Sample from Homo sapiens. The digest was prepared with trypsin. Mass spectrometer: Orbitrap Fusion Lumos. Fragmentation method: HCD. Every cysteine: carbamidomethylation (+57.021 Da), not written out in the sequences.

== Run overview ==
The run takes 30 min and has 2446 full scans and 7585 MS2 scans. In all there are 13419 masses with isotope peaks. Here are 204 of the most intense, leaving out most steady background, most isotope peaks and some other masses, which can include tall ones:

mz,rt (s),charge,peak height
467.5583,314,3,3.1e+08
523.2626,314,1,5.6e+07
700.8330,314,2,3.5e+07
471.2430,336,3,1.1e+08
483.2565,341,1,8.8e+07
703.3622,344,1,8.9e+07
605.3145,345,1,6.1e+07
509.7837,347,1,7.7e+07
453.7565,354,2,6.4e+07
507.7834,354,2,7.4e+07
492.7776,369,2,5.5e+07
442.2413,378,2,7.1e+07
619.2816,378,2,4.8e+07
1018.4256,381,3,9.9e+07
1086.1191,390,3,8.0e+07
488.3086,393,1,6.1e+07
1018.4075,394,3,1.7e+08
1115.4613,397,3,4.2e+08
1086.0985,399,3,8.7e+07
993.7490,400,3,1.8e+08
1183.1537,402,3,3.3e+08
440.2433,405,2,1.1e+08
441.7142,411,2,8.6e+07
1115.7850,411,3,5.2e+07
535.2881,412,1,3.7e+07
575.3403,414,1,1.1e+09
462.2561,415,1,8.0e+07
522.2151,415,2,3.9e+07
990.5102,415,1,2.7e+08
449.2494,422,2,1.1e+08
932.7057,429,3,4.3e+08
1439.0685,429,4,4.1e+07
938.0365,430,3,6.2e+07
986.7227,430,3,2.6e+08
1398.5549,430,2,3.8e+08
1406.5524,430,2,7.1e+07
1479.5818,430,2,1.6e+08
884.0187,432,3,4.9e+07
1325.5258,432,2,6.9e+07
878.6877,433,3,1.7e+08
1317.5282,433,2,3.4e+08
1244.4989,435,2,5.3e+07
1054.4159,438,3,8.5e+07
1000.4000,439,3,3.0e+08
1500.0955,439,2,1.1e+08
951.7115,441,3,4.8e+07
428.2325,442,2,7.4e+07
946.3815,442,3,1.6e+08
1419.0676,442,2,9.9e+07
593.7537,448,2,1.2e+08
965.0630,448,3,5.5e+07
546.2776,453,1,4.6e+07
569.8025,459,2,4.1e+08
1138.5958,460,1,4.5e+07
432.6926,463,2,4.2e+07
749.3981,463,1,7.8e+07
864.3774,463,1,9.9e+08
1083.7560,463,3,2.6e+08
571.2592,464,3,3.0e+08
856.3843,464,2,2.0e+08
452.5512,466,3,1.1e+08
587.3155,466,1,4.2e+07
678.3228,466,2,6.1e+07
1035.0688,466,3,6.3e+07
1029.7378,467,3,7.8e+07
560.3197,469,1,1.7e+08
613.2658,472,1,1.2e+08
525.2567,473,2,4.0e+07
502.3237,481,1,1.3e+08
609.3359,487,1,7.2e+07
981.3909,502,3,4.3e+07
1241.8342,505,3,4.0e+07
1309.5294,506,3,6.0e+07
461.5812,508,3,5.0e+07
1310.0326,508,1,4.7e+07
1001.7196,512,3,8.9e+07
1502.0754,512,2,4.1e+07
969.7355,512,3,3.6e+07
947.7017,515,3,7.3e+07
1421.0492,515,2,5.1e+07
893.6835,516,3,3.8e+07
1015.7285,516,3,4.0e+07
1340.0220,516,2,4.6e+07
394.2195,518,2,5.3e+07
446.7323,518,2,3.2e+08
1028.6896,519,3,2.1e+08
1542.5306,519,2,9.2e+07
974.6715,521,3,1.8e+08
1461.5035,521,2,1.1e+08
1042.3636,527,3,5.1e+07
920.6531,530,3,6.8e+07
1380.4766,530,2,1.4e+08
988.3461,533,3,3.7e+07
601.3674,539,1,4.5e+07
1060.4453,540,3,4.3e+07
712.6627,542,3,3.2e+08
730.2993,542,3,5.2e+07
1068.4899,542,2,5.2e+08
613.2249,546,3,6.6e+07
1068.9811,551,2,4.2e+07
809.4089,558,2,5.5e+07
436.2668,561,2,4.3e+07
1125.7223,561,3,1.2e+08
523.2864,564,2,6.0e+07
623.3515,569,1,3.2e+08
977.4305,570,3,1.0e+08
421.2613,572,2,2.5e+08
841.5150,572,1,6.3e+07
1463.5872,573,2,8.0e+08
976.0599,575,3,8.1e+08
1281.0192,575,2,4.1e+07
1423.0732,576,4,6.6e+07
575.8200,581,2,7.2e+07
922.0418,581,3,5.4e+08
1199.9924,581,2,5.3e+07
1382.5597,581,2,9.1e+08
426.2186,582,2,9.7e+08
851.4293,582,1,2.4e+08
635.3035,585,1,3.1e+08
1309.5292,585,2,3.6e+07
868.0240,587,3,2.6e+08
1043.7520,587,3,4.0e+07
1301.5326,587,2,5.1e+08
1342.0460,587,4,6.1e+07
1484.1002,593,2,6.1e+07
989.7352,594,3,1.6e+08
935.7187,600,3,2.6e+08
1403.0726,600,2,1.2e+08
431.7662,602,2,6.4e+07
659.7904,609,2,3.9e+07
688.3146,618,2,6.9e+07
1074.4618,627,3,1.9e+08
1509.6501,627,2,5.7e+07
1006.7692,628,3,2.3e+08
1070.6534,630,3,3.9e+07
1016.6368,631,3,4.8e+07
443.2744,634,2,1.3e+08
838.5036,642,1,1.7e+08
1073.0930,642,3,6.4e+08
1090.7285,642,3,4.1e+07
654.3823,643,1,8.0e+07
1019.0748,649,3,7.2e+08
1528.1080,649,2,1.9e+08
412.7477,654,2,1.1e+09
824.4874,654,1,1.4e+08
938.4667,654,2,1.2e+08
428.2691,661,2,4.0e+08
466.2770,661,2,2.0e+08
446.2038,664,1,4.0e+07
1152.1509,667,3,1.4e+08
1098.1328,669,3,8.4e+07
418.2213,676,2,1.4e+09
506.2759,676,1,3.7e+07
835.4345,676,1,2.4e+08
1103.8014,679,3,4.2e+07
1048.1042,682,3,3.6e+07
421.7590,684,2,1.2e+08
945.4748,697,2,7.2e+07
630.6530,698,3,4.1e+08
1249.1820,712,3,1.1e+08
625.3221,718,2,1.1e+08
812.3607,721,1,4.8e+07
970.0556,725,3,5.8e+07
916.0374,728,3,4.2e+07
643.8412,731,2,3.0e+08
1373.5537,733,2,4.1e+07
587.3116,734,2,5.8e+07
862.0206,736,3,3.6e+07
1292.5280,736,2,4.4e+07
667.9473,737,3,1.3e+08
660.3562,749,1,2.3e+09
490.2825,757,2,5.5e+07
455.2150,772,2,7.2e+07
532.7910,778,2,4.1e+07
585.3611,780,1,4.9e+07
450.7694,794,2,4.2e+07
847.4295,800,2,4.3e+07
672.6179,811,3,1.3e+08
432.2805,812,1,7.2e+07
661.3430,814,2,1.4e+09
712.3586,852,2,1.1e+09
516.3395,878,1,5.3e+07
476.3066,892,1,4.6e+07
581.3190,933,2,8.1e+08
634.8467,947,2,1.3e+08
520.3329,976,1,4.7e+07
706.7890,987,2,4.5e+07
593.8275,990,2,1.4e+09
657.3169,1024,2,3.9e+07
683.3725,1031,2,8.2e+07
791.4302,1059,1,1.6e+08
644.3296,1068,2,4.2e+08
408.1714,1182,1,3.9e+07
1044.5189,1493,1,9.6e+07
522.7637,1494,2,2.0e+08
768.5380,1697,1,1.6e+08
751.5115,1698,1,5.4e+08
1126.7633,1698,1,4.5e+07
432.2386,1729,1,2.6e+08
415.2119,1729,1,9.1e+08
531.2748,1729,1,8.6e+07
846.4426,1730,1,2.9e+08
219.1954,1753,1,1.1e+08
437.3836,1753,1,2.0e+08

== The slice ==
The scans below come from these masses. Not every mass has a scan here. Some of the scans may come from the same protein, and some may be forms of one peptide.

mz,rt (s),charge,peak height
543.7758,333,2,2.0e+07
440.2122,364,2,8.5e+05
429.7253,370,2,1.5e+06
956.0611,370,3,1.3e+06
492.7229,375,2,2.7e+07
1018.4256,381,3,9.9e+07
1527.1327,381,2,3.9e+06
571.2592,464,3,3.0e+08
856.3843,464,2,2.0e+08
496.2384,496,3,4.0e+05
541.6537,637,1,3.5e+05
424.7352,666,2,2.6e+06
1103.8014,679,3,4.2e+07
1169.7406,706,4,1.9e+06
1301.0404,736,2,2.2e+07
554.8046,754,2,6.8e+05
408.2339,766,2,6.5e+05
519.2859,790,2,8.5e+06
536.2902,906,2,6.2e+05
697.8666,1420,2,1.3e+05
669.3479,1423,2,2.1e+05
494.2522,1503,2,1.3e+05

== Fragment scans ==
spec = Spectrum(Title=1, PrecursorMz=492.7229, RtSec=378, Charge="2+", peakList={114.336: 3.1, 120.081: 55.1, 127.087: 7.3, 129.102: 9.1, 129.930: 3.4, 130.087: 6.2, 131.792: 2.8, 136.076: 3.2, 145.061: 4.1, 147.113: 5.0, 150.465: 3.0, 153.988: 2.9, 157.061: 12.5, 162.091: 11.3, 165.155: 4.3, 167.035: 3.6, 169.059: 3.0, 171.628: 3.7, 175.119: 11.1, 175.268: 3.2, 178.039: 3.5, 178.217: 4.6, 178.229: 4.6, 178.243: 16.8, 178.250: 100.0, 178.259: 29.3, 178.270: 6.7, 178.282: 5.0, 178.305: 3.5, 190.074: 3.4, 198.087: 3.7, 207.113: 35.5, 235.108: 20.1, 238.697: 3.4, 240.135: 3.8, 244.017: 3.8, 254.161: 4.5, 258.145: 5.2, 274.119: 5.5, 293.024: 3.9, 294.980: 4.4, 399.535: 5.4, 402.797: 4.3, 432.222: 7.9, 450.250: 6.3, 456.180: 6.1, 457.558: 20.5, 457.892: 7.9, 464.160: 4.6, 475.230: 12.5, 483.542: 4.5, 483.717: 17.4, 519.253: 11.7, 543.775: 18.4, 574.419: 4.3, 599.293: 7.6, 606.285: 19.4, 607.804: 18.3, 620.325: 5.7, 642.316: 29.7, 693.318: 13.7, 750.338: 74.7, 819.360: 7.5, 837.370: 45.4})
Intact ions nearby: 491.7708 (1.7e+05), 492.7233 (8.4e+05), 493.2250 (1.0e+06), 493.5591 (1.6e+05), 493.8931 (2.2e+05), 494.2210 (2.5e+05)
What each peak is: none
Sequence: none found

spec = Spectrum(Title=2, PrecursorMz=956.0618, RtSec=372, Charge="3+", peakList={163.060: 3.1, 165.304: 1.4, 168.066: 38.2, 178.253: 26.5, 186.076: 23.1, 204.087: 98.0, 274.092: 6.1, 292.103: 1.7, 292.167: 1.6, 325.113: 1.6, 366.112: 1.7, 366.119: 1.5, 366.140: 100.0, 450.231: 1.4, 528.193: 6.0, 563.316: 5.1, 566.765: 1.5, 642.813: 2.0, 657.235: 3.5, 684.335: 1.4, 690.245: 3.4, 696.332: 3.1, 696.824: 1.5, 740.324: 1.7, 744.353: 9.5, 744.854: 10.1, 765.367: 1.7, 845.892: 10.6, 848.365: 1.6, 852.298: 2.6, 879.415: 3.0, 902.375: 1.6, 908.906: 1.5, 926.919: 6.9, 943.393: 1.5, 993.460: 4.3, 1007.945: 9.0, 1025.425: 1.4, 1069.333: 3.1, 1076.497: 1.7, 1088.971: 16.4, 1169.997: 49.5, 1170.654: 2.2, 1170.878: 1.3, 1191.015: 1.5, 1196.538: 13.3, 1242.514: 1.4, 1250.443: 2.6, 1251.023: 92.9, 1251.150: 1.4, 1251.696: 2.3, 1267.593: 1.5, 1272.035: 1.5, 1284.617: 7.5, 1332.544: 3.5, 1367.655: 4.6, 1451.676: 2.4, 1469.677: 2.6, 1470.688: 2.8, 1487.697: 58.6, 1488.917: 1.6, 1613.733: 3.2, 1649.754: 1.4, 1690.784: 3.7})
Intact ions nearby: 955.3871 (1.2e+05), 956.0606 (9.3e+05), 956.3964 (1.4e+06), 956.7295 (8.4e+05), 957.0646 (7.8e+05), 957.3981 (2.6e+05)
What each peak is: 450.231 y(4); 563.316 y(5); 765.367 y(7); 879.415 y(8); 993.460 y(9); 292.167 b(2); 168.066 HexNAc-2H2O; 186.076 HexNAc-H2O; 204.087 HexNAc; 366.140 HexHexNAc; 528.193 Hex2HexNAc; 642.813 Y0²⁺; 744.353 Y1²⁺; 845.892 Y2²⁺; 926.919 Y3²⁺; 1007.945 Y4²⁺; 1088.971 Y5²⁺; 1284.617 Y0; 1487.697 Y1; 1690.784 Y2; 744.854 Y1²⁺+i
Sequence: YKNNSDISSTR plus an N-glycan near 1582 Da; its composition is open 0.90
Protein: Immunoglobulin heavy constant mu (IGHM, P01871)

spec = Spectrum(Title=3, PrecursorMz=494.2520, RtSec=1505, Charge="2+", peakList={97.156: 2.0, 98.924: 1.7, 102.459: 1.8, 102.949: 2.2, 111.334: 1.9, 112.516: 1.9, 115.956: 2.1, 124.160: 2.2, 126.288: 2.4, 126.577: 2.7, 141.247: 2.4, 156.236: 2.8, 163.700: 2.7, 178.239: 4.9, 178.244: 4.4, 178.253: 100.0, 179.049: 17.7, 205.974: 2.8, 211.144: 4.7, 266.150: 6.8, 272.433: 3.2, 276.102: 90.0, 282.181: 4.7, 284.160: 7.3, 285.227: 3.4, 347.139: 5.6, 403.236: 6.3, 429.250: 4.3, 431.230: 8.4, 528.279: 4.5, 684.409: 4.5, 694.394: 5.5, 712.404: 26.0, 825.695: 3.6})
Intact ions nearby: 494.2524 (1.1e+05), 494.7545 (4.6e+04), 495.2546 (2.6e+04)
What each peak is: none
Sequence: no peptide assigned

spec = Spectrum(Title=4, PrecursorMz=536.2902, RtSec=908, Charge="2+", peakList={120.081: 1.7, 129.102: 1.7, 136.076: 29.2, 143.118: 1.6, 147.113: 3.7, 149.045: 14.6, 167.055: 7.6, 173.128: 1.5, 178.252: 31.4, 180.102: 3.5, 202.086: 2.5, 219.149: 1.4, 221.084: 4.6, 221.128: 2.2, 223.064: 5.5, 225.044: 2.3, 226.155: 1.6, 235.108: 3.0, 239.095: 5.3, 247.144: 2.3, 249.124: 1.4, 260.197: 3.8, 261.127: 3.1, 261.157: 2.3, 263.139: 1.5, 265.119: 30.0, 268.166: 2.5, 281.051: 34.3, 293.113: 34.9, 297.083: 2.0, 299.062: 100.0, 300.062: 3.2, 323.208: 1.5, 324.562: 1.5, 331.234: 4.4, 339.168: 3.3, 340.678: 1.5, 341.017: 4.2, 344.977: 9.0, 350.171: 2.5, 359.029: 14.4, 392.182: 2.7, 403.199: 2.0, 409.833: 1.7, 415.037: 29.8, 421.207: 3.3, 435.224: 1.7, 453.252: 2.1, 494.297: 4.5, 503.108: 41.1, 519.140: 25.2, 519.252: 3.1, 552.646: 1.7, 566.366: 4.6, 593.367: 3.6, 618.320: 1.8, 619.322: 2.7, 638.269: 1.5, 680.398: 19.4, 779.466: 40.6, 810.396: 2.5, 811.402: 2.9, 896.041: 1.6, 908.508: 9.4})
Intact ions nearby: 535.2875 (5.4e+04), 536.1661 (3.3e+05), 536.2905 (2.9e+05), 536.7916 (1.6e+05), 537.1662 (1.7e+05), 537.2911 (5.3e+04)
What each peak is: 147.113 y(1); 260.197 y(2); 331.234 y(3); 494.297 y(4); 593.367 y(5); 680.398 y(6); 779.466 y(7); 908.508 y(8); 293.113 b(2); 392.182 b(3); 129.102 y(1)-H2O; 265.119 a(2); 350.171 internal-SVY; 421.207 internal-SVYA; 136.076 imm(Y)
Sequence: YEVSVYALK 0.99
Protein: Fibronectin (FN1, P02751)

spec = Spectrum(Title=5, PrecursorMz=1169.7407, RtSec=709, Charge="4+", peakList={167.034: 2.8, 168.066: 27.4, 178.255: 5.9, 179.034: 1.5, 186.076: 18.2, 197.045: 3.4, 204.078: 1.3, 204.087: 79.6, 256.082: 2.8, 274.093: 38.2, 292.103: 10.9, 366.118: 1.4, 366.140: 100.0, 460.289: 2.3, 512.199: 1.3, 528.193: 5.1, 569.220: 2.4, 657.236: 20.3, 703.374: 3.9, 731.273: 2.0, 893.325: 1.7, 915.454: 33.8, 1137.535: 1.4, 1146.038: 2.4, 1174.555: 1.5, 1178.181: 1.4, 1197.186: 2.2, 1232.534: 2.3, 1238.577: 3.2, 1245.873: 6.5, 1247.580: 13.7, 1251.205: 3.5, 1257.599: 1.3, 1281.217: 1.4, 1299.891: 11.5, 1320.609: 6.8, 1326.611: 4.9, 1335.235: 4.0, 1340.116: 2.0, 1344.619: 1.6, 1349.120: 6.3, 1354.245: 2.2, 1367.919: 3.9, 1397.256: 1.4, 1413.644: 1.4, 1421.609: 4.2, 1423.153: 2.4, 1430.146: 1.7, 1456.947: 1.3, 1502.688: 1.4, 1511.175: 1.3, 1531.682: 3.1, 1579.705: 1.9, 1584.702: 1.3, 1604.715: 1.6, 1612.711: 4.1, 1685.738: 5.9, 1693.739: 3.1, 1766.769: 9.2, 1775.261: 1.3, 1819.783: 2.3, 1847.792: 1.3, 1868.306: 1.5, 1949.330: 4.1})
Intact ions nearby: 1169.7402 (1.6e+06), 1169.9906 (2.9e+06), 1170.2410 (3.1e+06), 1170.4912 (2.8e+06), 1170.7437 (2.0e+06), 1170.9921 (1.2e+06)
What each peak is: none
Sequence: no reliable match

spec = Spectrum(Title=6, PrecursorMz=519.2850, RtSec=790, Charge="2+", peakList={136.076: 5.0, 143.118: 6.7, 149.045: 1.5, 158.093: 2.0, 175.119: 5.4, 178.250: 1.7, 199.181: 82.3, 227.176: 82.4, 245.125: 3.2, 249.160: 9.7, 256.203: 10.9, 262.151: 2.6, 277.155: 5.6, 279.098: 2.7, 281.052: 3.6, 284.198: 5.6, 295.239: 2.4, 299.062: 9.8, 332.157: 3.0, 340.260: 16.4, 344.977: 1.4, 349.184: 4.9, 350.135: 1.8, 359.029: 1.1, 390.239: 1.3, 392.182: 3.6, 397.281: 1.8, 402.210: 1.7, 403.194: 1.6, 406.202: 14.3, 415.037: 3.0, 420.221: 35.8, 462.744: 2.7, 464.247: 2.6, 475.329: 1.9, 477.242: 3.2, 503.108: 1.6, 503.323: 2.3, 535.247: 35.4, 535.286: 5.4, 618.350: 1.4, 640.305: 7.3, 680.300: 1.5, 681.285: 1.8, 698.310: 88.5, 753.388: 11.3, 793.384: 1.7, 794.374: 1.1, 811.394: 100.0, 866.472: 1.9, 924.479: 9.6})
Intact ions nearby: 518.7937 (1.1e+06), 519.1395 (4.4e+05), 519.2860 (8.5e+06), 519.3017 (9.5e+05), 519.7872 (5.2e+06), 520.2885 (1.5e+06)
What each peak is: 175.119 y(1); 262.151 y(2); 349.184 y(3); 420.221 y(4); 535.247 y(5); 698.310 y(6); 811.394 y(7); 406.202 y(7)²⁺; 924.479 y(8); 462.744 y(8)²⁺; 227.176 b(2); 340.260 b(3); 503.323 b(4); 618.350 b(5); 158.093 y(1)-NH3; 245.125 y(2)-NH3; 332.157 y(3)-NH3; 402.210 y(4)-H2O; 403.194 y(4)-NH3; 680.300 y(6)-H2O; 681.285 y(6)-NH3; 793.384 y(7)-H2O; 794.374 y(7)-NH3; 199.181 a(2); 475.329 a(4); 249.160 internal-IY-CO; 277.155 internal-IY; 279.098 internal-YD; 350.135 internal-YDA; 390.239 internal-LIY; 392.182 internal-IYD; 136.076 imm(Y)
Sequence: LLIYDASSR 0.99
Protein: Immunoglobulin kappa variable 3D-20 (IGKV3D-20, A0A0C4DH25)

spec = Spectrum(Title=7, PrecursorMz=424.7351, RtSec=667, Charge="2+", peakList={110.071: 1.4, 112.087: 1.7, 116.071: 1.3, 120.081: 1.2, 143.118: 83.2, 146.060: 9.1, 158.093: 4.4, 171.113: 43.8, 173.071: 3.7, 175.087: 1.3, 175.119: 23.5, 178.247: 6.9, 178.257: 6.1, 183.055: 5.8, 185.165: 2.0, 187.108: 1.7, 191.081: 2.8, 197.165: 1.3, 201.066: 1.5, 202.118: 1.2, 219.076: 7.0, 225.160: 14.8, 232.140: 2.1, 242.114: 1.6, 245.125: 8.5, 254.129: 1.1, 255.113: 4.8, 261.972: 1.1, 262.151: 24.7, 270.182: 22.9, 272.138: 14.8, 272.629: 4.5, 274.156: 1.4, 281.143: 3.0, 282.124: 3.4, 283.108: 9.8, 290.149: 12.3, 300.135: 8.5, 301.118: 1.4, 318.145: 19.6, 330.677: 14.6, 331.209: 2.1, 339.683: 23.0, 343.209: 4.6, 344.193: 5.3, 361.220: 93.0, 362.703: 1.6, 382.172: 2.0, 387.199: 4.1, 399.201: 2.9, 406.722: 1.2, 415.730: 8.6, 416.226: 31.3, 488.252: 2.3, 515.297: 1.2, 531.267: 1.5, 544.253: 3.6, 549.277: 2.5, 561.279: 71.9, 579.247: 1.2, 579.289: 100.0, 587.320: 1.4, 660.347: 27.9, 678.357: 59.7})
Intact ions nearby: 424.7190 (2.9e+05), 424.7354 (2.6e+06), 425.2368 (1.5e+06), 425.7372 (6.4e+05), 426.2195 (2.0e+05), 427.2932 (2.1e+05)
What each peak is: 175.119 y(1); 262.151 y(2); 361.220 y(3); 579.289 y(4); 290.149 y(4)²⁺; 678.357 y(5); 339.683 y(5)²⁺; 171.113 b(2); 270.182 b(3); 488.252 b(4); 587.320 b(5); 158.093 y(1)-NH3; 245.125 y(2)-NH3; 343.209 y(3)-H2O; 344.193 y(3)-NH3; 561.279 y(4)-H2O; 281.143 y(4)-H2O²⁺; 660.347 y(5)-H2O; 330.677 y(5)-H2O²⁺; 143.118 a(2); 415.730 precursor-H2O²⁺; 416.226 precursor-NH3²⁺; 187.108 internal-VS; 318.145 internal-VW(diox); 112.087 imm(R-NH3)
Sequence: GLVW(diox)VSR 0.90
Protein: Immunoglobulin heavy variable 3-74 (IGHV3-74, A0A0B4J1X5)

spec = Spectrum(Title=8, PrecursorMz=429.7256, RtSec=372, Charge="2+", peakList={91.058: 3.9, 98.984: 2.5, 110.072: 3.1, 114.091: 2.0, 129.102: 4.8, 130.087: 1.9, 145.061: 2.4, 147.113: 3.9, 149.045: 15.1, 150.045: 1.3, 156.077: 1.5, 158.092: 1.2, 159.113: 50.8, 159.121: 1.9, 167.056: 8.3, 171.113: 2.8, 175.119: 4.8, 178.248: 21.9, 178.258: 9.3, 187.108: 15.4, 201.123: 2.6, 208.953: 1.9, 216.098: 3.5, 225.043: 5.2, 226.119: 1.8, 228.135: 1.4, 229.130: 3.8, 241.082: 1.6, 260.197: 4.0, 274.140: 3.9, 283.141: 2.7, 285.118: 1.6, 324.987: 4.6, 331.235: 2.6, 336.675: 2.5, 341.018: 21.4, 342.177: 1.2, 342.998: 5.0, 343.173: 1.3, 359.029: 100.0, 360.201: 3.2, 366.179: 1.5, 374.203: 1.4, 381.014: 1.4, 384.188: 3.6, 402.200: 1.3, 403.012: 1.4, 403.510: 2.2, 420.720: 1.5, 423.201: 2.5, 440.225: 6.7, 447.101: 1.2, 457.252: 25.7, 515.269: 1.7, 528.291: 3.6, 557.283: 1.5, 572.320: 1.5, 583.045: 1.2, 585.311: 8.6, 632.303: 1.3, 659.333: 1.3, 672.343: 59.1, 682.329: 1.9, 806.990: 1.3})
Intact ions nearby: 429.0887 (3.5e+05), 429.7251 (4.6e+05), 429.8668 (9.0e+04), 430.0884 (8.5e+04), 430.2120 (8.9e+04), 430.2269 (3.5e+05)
What each peak is: 175.119 y(1); 360.201 y(3); 457.252 y(4); 229.130 y(4)²⁺; 528.291 y(5); 585.311 y(6); 672.343 y(7); 336.675 y(7)²⁺; 187.108 b(2); 274.140 b(3); 402.200 b(5); 158.092 y(1)-NH3; 343.173 y(3)-NH3; 440.225 y(4)-NH3; 384.188 b(5)-H2O; 159.113 a(2); 374.203 a(5); 420.720 precursor-H2O²⁺; 145.061 internal-SG; 216.098 internal-SGA; 226.119 internal-GAP; 283.141 internal-PGQ
Sequence: SVSGAPGQR 0.99
Protein: Immunoglobulin lambda variable 1-40 (IGLV1-40, P01703) (or a close relative)

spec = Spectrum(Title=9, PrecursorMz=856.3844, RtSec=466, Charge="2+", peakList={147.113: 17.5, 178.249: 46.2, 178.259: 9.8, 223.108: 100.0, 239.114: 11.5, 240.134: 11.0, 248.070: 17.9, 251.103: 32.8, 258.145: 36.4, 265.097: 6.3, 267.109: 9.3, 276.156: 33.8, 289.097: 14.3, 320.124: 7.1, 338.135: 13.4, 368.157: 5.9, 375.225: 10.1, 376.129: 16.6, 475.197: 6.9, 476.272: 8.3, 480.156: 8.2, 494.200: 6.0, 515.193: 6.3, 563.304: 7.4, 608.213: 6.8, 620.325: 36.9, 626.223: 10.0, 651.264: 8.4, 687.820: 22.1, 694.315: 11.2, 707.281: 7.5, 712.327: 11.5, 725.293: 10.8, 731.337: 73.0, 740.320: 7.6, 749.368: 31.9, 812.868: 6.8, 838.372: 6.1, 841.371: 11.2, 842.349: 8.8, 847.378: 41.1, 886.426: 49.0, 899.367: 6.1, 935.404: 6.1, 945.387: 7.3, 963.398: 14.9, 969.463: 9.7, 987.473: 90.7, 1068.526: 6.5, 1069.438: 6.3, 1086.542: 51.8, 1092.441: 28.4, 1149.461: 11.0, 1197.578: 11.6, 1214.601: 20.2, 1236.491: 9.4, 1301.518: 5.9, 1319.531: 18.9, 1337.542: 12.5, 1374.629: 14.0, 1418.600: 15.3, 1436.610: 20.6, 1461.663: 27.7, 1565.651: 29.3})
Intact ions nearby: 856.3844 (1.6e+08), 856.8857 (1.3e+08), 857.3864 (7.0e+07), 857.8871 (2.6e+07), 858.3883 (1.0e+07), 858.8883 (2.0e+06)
What each peak is: 147.113 y(1); 276.156 y(2); 375.225 y(3); 476.272 y(4); 563.304 y(5); 620.325 y(6); 749.368 y(7); 886.426 y(8); 987.473 y(9); 1086.542 y(10); 1214.601 y(11); 1374.629 y(12); 687.820 y(12)²⁺; 1461.663 y(13); 731.337 y(13)²⁺; 812.868 y(14)²⁺; 251.103 b(2); 338.135 b(3); 626.223 b(5); 725.293 b(6); 963.398 b(8); 1092.441 b(9); 1149.461 b(10); 1236.491 b(11); 1337.542 b(12); 1436.610 b(13); 1565.651 b(14); 258.145 y(2)-H2O; 969.463 y(9)-H2O; 1068.526 y(10)-H2O; 1197.578 y(11)-NH3; 320.124 b(3)-H2O; 480.156 b(4)-H2O; 608.213 b(5)-H2O; 707.281 b(6)-H2O; 945.387 b(8)-H2O; 1319.531 b(12)-H2O; 1418.600 b(13)-H2O; 223.108 a(2); 935.404 a(8); 847.378 precursor-H2O²⁺; 239.114 internal-TH; 248.070 internal-SC; 267.109 internal-HE; 289.097 internal-CQ; 368.157 internal-THE; 376.129 internal-SCQ; 475.197 internal-SCQV
Sequence: SYSCQVTHEGSTVEK 0.99
Protein: Immunoglobulin lambda-1 light chain (P0DOX8) (or a close relative)

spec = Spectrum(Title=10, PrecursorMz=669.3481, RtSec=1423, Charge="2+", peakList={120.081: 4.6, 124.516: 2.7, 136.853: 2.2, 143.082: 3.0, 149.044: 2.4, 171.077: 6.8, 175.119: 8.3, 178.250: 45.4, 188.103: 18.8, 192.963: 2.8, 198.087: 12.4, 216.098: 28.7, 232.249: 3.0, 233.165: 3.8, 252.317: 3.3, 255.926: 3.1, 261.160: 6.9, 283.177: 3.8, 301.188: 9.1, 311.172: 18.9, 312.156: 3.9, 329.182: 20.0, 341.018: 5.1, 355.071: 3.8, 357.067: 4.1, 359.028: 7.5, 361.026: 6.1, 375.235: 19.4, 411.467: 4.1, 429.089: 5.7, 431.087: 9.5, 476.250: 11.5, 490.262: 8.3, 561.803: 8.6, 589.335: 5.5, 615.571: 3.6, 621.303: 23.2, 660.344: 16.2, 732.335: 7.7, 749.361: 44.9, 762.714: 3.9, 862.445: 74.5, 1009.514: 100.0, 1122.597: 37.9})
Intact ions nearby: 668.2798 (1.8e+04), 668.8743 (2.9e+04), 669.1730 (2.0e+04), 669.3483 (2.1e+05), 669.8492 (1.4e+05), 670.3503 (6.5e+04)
What each peak is: none
Sequence: no peptide assigned

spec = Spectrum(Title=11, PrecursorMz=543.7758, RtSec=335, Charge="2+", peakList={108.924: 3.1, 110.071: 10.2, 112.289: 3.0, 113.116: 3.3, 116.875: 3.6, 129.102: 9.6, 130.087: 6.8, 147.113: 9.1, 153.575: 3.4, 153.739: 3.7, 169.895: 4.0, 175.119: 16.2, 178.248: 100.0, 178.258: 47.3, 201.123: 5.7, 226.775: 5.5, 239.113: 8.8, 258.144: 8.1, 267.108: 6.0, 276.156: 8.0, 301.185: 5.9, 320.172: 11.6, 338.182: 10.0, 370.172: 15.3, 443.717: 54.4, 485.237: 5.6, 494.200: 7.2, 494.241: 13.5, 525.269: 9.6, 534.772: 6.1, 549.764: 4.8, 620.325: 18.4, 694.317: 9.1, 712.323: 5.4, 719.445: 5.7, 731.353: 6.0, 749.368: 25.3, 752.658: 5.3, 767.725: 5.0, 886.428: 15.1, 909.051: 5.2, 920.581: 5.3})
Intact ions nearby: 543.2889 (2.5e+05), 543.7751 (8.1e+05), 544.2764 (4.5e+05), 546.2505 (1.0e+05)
Compared with scan 9, the neutral mass is about 625.22 Da lighter. Shared peaks include that scan's y(1), y(2), y(6), y(7) and y(8). Shifted by that mass: that scan's b(8) to 338.182 (b(3) here), b(12) to 712.323 (b(7) here).
What each peak is: 147.113 y(1); 276.156 y(2); 620.325 y(6); 749.368 y(7); 886.428 y(8); 443.717 y(8)²⁺; 494.241 y(9)²⁺; 201.123 b(2); 338.182 b(3); 712.323 b(7); 129.102 y(1)-H2O; 130.087 y(1)-NH3; 258.144 y(2)-H2O; 731.353 y(7)-H2O; 485.237 y(9)-H2O²⁺; 320.172 b(3)-H2O; 694.317 b(7)-H2O; 534.772 precursor-H2O²⁺; 239.113 internal-TH; 267.108 internal-HE; 110.071 imm(H)
Sequence: VTHEGSTVEK 0.99
Protein: Immunoglobulin lambda-1 light chain (P0DOX8) (or a close relative)

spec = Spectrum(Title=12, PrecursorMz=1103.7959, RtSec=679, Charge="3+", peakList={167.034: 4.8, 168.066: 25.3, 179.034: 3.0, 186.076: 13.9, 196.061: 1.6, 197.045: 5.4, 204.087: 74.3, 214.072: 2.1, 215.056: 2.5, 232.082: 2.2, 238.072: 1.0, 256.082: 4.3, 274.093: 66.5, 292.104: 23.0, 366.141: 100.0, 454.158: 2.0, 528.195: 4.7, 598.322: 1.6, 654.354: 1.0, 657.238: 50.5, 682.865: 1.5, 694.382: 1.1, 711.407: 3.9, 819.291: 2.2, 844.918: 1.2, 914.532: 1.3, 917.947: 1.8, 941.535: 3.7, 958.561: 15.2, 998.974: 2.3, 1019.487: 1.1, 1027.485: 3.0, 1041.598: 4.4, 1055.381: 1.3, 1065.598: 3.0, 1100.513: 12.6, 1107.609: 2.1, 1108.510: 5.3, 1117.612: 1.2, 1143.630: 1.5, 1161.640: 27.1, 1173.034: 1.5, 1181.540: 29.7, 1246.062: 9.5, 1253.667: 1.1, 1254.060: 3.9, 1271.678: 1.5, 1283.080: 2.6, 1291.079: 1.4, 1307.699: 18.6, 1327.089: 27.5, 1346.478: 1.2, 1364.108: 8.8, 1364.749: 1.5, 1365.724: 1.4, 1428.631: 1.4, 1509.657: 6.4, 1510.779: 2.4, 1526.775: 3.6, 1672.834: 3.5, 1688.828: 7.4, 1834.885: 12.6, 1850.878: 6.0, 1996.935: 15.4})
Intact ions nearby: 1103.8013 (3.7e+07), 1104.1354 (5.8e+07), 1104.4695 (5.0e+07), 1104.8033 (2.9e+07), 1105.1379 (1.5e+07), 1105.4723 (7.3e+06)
What each peak is: 598.322 b(6); 711.407 b(7); 694.382 b(7)-NH3; 168.066 HexNAc-2H2O; 186.076 HexNAc-H2O; 204.087 HexNAc; 274.093 NeuAc-H2O; 292.104 NeuAc; 366.141 HexHexNAc; 528.195 Hex2HexNAc; 654.354 Y1+Fuc²⁺; 657.238 HexHexNAcNeuAc; 682.865 Y2²⁺; 844.918 Y4²⁺; 958.561 Y0; 1161.640 Y1; 1307.699 Y1+Fuc; 1510.779 Y2+Fuc; 1526.775 Y3; 1688.828 Y4; 1850.878 Y5
Sequence: TPLTAN(HexNAc4Hex5Fuc1NeuAc2)ITK 0.90
Protein: Immunoglobulin alpha-2 heavy chain (P0DOX2) (or a close relative)

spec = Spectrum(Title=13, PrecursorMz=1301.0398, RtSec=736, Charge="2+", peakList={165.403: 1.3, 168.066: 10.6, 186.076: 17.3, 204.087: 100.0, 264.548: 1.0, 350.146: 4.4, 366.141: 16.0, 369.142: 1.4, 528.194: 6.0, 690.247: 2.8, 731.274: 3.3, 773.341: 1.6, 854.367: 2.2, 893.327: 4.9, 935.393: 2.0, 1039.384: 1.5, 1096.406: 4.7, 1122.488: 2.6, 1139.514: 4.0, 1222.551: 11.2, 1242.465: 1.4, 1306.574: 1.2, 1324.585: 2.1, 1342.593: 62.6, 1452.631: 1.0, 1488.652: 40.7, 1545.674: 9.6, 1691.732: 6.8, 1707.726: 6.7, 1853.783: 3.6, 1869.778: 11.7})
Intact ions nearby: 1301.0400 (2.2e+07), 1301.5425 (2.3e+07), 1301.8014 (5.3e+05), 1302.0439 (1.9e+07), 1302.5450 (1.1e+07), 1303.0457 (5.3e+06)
What each peak is: none
Sequence: unknown

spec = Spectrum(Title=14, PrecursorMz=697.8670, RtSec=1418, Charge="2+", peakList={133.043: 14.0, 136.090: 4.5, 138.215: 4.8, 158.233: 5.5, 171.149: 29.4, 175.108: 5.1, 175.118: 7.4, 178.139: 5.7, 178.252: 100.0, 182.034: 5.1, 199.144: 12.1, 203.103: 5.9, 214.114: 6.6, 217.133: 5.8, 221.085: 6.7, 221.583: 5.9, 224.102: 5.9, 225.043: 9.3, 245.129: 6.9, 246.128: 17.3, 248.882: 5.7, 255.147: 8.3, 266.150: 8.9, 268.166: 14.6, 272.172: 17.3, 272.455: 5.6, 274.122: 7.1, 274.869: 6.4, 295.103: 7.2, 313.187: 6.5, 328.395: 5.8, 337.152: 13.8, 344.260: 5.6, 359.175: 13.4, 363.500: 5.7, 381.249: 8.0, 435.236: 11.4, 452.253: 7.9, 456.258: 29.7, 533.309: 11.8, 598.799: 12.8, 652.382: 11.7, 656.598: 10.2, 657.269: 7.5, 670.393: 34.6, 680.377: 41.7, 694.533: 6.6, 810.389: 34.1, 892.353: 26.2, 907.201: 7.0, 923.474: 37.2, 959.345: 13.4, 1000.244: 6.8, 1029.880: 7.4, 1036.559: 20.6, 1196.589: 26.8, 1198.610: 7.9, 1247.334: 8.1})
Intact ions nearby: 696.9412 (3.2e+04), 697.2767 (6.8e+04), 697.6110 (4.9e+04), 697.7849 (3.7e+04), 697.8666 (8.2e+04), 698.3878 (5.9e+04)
What each peak is: 175.118 y(1); 272.172 y(2); 435.236 y(3); 810.389 y(6); 923.474 y(7); 1036.559 y(8); 1196.589 y(9); 598.799 y(9)²⁺; 199.144 b(2); 359.175 b(3); 255.147 y(2)-NH3; 171.149 a(2); 133.043 imm(C(cam))
Sequence: VVCLLNNFYPR 0.99
Protein: Immunoglobulin kappa light chain (P0DOX7) (or a close relative)

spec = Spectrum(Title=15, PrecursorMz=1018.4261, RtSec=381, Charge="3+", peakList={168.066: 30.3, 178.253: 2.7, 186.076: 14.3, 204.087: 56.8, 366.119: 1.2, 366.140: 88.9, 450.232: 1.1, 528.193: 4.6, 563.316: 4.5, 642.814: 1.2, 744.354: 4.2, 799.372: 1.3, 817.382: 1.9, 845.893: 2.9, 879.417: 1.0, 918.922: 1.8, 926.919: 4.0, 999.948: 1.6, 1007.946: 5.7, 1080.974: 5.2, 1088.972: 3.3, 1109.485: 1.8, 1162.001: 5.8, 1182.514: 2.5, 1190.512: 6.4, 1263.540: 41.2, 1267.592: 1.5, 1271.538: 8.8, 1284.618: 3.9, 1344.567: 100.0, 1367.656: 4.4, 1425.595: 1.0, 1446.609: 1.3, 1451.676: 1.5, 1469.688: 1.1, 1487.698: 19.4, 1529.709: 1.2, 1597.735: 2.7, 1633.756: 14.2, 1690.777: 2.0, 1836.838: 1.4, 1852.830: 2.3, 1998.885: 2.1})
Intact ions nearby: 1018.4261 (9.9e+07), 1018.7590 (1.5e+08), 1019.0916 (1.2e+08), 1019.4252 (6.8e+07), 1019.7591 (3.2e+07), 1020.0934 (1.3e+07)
What each peak is: 450.232 y(4); 563.316 y(5); 879.417 y(8); 817.382 b(7)-H2O; 168.066 HexNAc-2H2O; 186.076 HexNAc-H2O; 204.087 HexNAc; 366.140 HexHexNAc; 528.193 Hex2HexNAc; 642.814 Y0²⁺; 744.354 Y1²⁺; 845.893 Y2²⁺; 918.922 Y2+Fuc²⁺; 926.919 Y3²⁺; 1007.946 Y4²⁺; 1088.972 Y5²⁺; 1284.618 Y0; 1487.698 Y1; 1633.756 Y1+Fuc; 1690.777 Y2; 1836.838 Y2+Fuc; 1852.830 Y3
Sequence: YKN(HexNAc4Hex5Fuc1)NSDISSTR 0.90
Protein: Immunoglobulin heavy constant mu (IGHM, P01871)

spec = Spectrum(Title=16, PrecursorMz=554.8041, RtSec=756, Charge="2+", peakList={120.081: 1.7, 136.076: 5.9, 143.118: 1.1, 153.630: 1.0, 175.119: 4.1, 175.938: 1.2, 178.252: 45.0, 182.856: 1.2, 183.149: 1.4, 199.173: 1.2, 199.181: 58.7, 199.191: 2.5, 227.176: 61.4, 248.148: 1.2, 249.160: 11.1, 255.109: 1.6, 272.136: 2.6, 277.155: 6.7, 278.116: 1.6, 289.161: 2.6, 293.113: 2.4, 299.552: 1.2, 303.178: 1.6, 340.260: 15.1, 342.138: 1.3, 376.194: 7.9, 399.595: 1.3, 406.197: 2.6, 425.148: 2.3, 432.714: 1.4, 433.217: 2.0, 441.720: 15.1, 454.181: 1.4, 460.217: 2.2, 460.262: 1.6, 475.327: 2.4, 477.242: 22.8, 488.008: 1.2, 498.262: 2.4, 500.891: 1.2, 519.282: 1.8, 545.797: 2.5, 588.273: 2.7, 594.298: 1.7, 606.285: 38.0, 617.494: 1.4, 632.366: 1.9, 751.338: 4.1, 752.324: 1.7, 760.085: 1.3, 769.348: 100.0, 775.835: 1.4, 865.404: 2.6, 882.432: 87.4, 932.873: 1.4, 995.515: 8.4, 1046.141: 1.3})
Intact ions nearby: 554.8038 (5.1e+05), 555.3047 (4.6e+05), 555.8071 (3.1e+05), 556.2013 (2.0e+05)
Relative to scan 6, this peptide measures about 71.04 Da heavier. The peaks in common include scan 6's b(2) and b(3). Moved by the same mass, divided by the ion's charge: that scan's y(5) to 606.285 (y(6) here), y(6) to 769.348 (y(7) here), y(7) to 882.432 (y(8) here), y(7)²⁺ to 441.720 (y(8)²⁺ here), y(8) to 995.515 (y(9) here).
What each peak is: 606.285 y(6); 769.348 y(7); 882.432 y(8); 441.720 y(8)²⁺; 995.515 y(9); 498.262 y(9)²⁺; 227.176 b(2); 340.260 b(3); 588.273 y(6)-H2O; 751.338 y(7)-H2O; 752.324 y(7)-NH3; 865.404 y(8)-NH3; 432.714 y(8)-H2O²⁺; 199.181 a(2); 545.797 precursor-H2O²⁺; 249.160 internal-IY-CO; 277.155 internal-IY; 136.076 imm(Y)
Sequence: LLIYDASSRA 0.85
Protein: Immunoglobulin kappa variable 3D-20 (IGKV3D-20, A0A0C4DH25)

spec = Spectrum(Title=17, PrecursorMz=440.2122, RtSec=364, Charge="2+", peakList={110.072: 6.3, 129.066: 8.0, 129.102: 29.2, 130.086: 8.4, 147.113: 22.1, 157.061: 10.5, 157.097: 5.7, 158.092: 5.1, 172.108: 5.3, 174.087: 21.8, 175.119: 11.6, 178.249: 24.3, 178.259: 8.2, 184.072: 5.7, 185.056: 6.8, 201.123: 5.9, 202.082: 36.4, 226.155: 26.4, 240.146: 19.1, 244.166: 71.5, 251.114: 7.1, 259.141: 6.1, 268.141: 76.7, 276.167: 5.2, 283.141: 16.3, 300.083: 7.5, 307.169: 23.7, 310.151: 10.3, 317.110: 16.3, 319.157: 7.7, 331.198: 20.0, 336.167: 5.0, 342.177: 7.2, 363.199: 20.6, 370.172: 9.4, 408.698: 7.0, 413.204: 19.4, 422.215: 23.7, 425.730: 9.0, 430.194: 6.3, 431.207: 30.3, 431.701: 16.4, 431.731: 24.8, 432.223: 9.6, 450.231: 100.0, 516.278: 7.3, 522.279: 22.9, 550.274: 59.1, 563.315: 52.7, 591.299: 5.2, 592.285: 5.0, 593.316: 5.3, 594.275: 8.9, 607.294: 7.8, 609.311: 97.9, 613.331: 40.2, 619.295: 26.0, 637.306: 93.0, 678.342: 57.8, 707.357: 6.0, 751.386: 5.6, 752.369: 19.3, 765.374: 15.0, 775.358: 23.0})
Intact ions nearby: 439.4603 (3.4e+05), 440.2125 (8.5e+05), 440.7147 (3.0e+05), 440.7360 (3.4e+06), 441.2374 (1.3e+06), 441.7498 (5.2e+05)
What each peak is: 175.119 y(1); 276.167 y(2); 363.199 y(3); 450.231 y(4); 563.315 y(5); 678.342 y(6); 765.374 y(7); 202.082 b(2); 317.110 b(3); 430.194 b(4); 158.092 y(1)-NH3; 259.141 y(2)-NH3; 432.223 y(4)-H2O; 184.072 b(2)-H2O; 185.056 b(2)-NH3; 300.083 b(3)-NH3; 174.087 a(2); 431.207 precursor-H2O²⁺; 431.701 precursor-NH3²⁺
Sequence: NSDISSTR 0.99
Protein: Immunoglobulin heavy constant mu (IGHM, P01871)

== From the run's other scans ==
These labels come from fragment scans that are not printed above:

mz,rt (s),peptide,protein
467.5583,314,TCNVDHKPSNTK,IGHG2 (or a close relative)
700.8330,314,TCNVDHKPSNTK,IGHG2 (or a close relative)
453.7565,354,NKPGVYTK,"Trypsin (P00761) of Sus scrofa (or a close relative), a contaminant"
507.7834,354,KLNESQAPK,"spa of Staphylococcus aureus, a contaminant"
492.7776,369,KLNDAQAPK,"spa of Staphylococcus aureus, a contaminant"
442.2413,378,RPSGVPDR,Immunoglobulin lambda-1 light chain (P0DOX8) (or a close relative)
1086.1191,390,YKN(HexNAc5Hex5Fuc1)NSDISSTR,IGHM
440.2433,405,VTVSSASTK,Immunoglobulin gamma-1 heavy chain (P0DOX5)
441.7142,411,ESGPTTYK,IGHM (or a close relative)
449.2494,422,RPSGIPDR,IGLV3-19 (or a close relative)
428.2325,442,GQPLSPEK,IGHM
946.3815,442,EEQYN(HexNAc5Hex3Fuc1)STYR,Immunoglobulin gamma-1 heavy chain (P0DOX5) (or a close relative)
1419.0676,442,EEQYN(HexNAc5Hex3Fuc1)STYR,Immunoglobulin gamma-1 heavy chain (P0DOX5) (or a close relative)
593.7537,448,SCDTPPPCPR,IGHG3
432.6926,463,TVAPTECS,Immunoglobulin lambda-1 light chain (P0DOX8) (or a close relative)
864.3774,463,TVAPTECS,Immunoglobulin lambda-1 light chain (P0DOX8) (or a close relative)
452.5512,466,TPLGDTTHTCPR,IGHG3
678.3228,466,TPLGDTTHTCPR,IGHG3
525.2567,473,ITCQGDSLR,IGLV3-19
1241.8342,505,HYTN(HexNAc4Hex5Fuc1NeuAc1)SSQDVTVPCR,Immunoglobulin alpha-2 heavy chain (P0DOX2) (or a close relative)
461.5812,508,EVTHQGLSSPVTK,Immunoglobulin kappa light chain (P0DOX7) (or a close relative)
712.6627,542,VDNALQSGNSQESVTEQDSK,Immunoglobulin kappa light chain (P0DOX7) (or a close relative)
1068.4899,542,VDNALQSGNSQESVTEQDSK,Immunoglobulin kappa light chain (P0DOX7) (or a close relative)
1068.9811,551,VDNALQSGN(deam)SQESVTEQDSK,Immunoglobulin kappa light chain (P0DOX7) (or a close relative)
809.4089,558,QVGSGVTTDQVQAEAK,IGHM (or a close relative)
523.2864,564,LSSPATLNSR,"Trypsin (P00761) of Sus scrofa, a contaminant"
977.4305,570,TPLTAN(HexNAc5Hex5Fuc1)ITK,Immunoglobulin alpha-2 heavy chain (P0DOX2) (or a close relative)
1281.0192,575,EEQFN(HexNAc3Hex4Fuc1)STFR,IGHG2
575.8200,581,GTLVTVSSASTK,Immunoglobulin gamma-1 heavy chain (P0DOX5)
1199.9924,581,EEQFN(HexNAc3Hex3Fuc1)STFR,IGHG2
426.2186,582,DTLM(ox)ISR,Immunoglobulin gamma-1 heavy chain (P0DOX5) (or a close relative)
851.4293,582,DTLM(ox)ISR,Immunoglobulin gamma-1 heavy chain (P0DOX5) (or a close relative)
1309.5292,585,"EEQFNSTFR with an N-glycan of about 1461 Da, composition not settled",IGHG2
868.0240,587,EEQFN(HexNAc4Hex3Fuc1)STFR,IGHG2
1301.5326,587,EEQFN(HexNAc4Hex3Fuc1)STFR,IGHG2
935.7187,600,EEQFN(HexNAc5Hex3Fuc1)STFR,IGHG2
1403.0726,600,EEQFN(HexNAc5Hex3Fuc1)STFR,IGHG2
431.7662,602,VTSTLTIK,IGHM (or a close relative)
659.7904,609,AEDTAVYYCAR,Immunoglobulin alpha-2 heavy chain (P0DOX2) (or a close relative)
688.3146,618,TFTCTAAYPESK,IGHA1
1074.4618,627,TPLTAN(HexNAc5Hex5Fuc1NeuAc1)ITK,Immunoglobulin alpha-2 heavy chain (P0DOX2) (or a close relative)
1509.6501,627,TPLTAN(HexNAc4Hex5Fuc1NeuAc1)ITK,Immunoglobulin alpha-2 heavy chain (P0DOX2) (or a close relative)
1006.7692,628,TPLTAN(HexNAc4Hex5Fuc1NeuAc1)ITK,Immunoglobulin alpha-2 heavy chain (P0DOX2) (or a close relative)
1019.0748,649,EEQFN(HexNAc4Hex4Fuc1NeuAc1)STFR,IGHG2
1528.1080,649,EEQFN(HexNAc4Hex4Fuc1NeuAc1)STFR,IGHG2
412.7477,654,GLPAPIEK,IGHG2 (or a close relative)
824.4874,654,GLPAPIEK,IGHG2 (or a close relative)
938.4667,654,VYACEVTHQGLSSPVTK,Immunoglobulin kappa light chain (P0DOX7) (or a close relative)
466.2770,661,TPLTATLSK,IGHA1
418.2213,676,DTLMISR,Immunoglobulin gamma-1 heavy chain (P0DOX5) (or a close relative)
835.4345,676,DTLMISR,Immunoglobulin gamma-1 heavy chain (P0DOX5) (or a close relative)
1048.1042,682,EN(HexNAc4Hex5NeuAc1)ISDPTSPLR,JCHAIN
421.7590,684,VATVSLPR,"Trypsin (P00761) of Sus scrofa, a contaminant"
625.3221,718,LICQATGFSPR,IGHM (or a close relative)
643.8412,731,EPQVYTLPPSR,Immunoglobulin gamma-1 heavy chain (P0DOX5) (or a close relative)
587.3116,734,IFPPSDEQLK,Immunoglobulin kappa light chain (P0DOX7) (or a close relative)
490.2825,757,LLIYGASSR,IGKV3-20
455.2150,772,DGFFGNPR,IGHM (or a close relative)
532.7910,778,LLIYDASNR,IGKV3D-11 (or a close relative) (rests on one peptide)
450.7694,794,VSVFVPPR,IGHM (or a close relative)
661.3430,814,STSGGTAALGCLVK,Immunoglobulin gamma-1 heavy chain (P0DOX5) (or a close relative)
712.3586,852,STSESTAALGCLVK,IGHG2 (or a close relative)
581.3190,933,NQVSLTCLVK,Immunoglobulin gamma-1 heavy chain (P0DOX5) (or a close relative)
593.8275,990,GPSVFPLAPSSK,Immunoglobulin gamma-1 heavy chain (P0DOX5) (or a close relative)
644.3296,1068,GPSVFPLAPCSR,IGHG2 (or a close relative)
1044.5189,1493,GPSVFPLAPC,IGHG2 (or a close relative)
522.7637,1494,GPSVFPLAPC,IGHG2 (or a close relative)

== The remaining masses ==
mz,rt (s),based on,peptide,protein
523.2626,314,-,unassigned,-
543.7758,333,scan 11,VTHEGSTVEK,Immunoglobulin lambda-1 light chain (P0DOX8) (or a close relative)
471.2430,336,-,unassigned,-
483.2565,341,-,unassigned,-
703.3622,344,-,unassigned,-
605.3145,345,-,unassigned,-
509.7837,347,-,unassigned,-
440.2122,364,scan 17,NSDISSTR,IGHM
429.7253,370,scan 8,SVSGAPGQR,IGLV1-40 (or a close relative)
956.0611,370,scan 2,"YKNNSDISSTR, glycosylated (about 1582 Da of glycan, composition uncertain)",IGHM
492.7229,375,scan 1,unassigned,-
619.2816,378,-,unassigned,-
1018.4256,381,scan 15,YKN(HexNAc4Hex5Fuc1)NSDISSTR,IGHM
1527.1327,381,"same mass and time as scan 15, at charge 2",YKN(HexNAc4Hex5Fuc1)NSDISSTR,IGHM
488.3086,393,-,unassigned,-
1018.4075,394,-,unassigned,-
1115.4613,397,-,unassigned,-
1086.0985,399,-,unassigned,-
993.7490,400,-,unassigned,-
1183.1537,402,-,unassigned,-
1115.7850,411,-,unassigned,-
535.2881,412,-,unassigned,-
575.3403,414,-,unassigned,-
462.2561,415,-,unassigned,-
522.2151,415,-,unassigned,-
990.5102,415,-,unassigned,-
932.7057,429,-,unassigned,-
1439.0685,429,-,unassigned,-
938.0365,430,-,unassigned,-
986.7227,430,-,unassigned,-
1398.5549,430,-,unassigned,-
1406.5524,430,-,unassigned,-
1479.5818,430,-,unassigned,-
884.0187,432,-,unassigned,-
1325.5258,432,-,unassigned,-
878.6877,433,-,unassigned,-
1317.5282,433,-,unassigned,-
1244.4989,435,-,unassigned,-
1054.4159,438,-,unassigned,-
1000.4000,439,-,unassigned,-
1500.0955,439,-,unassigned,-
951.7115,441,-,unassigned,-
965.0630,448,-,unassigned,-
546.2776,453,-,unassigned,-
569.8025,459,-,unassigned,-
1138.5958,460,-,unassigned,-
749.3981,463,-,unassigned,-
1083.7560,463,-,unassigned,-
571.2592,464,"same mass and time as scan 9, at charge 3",SYSCQVTHEGSTVEK,Immunoglobulin lambda-1 light chain (P0DOX8) (or a close relative)
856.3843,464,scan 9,SYSCQVTHEGSTVEK,Immunoglobulin lambda-1 light chain (P0DOX8) (or a close relative)
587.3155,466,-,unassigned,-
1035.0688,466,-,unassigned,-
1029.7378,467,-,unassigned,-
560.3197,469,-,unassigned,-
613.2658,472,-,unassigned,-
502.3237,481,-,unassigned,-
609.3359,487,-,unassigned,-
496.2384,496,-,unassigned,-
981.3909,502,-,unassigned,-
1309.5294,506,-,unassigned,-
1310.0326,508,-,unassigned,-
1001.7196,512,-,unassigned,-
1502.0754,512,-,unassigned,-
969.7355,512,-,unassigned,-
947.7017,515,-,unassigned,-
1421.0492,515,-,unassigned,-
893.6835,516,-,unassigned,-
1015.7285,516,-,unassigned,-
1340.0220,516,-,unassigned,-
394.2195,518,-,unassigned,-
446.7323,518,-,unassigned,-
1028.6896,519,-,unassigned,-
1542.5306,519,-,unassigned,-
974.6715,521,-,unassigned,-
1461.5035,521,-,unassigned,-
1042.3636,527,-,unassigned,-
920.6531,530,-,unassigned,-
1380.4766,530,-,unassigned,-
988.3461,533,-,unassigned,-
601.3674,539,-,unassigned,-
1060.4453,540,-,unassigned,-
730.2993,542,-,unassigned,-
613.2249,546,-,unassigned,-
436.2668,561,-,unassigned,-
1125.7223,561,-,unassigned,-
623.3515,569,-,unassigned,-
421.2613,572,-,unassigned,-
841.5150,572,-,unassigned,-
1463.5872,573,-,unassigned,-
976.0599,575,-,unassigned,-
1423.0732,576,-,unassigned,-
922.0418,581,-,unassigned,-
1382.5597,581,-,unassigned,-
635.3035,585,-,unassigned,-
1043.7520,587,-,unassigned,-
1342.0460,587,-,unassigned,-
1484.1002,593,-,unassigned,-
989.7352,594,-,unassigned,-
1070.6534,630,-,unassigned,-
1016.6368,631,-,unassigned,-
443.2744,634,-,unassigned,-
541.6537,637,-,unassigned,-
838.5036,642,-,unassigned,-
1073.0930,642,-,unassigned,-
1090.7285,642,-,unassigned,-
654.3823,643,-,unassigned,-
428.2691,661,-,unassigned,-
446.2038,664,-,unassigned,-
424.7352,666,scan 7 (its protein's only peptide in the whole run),GLVW(diox)VSR,IGHV3-74 (rests on one peptide)
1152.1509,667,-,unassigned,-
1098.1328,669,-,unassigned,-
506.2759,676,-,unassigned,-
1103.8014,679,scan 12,TPLTAN(HexNAc4Hex5Fuc1NeuAc2)ITK,Immunoglobulin alpha-2 heavy chain (P0DOX2) (or a close relative)
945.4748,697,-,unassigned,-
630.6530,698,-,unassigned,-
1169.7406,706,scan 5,unassigned,-
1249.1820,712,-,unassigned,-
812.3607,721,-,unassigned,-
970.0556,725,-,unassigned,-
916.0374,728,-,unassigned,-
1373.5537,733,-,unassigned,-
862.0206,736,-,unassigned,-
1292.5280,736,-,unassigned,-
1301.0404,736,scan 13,unassigned,-
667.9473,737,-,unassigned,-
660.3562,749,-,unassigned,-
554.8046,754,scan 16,LLIYDASSRA,IGKV3D-20
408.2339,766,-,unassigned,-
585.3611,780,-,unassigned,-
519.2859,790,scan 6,LLIYDASSR,IGKV3D-20
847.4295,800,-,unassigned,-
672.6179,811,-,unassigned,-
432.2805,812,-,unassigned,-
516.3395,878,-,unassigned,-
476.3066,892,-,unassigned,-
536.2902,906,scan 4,YEVSVYALK,FN1
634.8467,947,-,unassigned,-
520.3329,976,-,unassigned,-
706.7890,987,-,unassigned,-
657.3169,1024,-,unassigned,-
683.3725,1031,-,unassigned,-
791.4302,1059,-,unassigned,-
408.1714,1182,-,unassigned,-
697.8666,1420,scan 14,VVCLLNNFYPR,Immunoglobulin kappa light chain (P0DOX7) (or a close relative)
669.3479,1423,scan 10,unassigned,-
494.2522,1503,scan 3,unassigned,-
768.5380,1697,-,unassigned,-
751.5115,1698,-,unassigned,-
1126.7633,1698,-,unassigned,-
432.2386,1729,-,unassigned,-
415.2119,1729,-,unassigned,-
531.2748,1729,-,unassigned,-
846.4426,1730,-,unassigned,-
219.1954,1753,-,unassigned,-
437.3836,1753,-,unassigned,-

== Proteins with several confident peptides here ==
- Scans 2, 15 and 17: 2 peptides of Immunoglobulin heavy constant mu (IGHM, P01871). These scans cover residues 44-54 of its 474 residues.
- Scans 6 and 16: 2 peptides of Immunoglobulin kappa variable 3D-20 (IGKV3D-20, A0A0C4DH25). These scans cover residues 67-76 of its 116 residues.
- Scans 9 and 11: 2 peptides of Immunoglobulin lambda-1 light chain (P0DOX8). These scans cover residues 194-208 of its 216 residues. Each could also come from a close relative.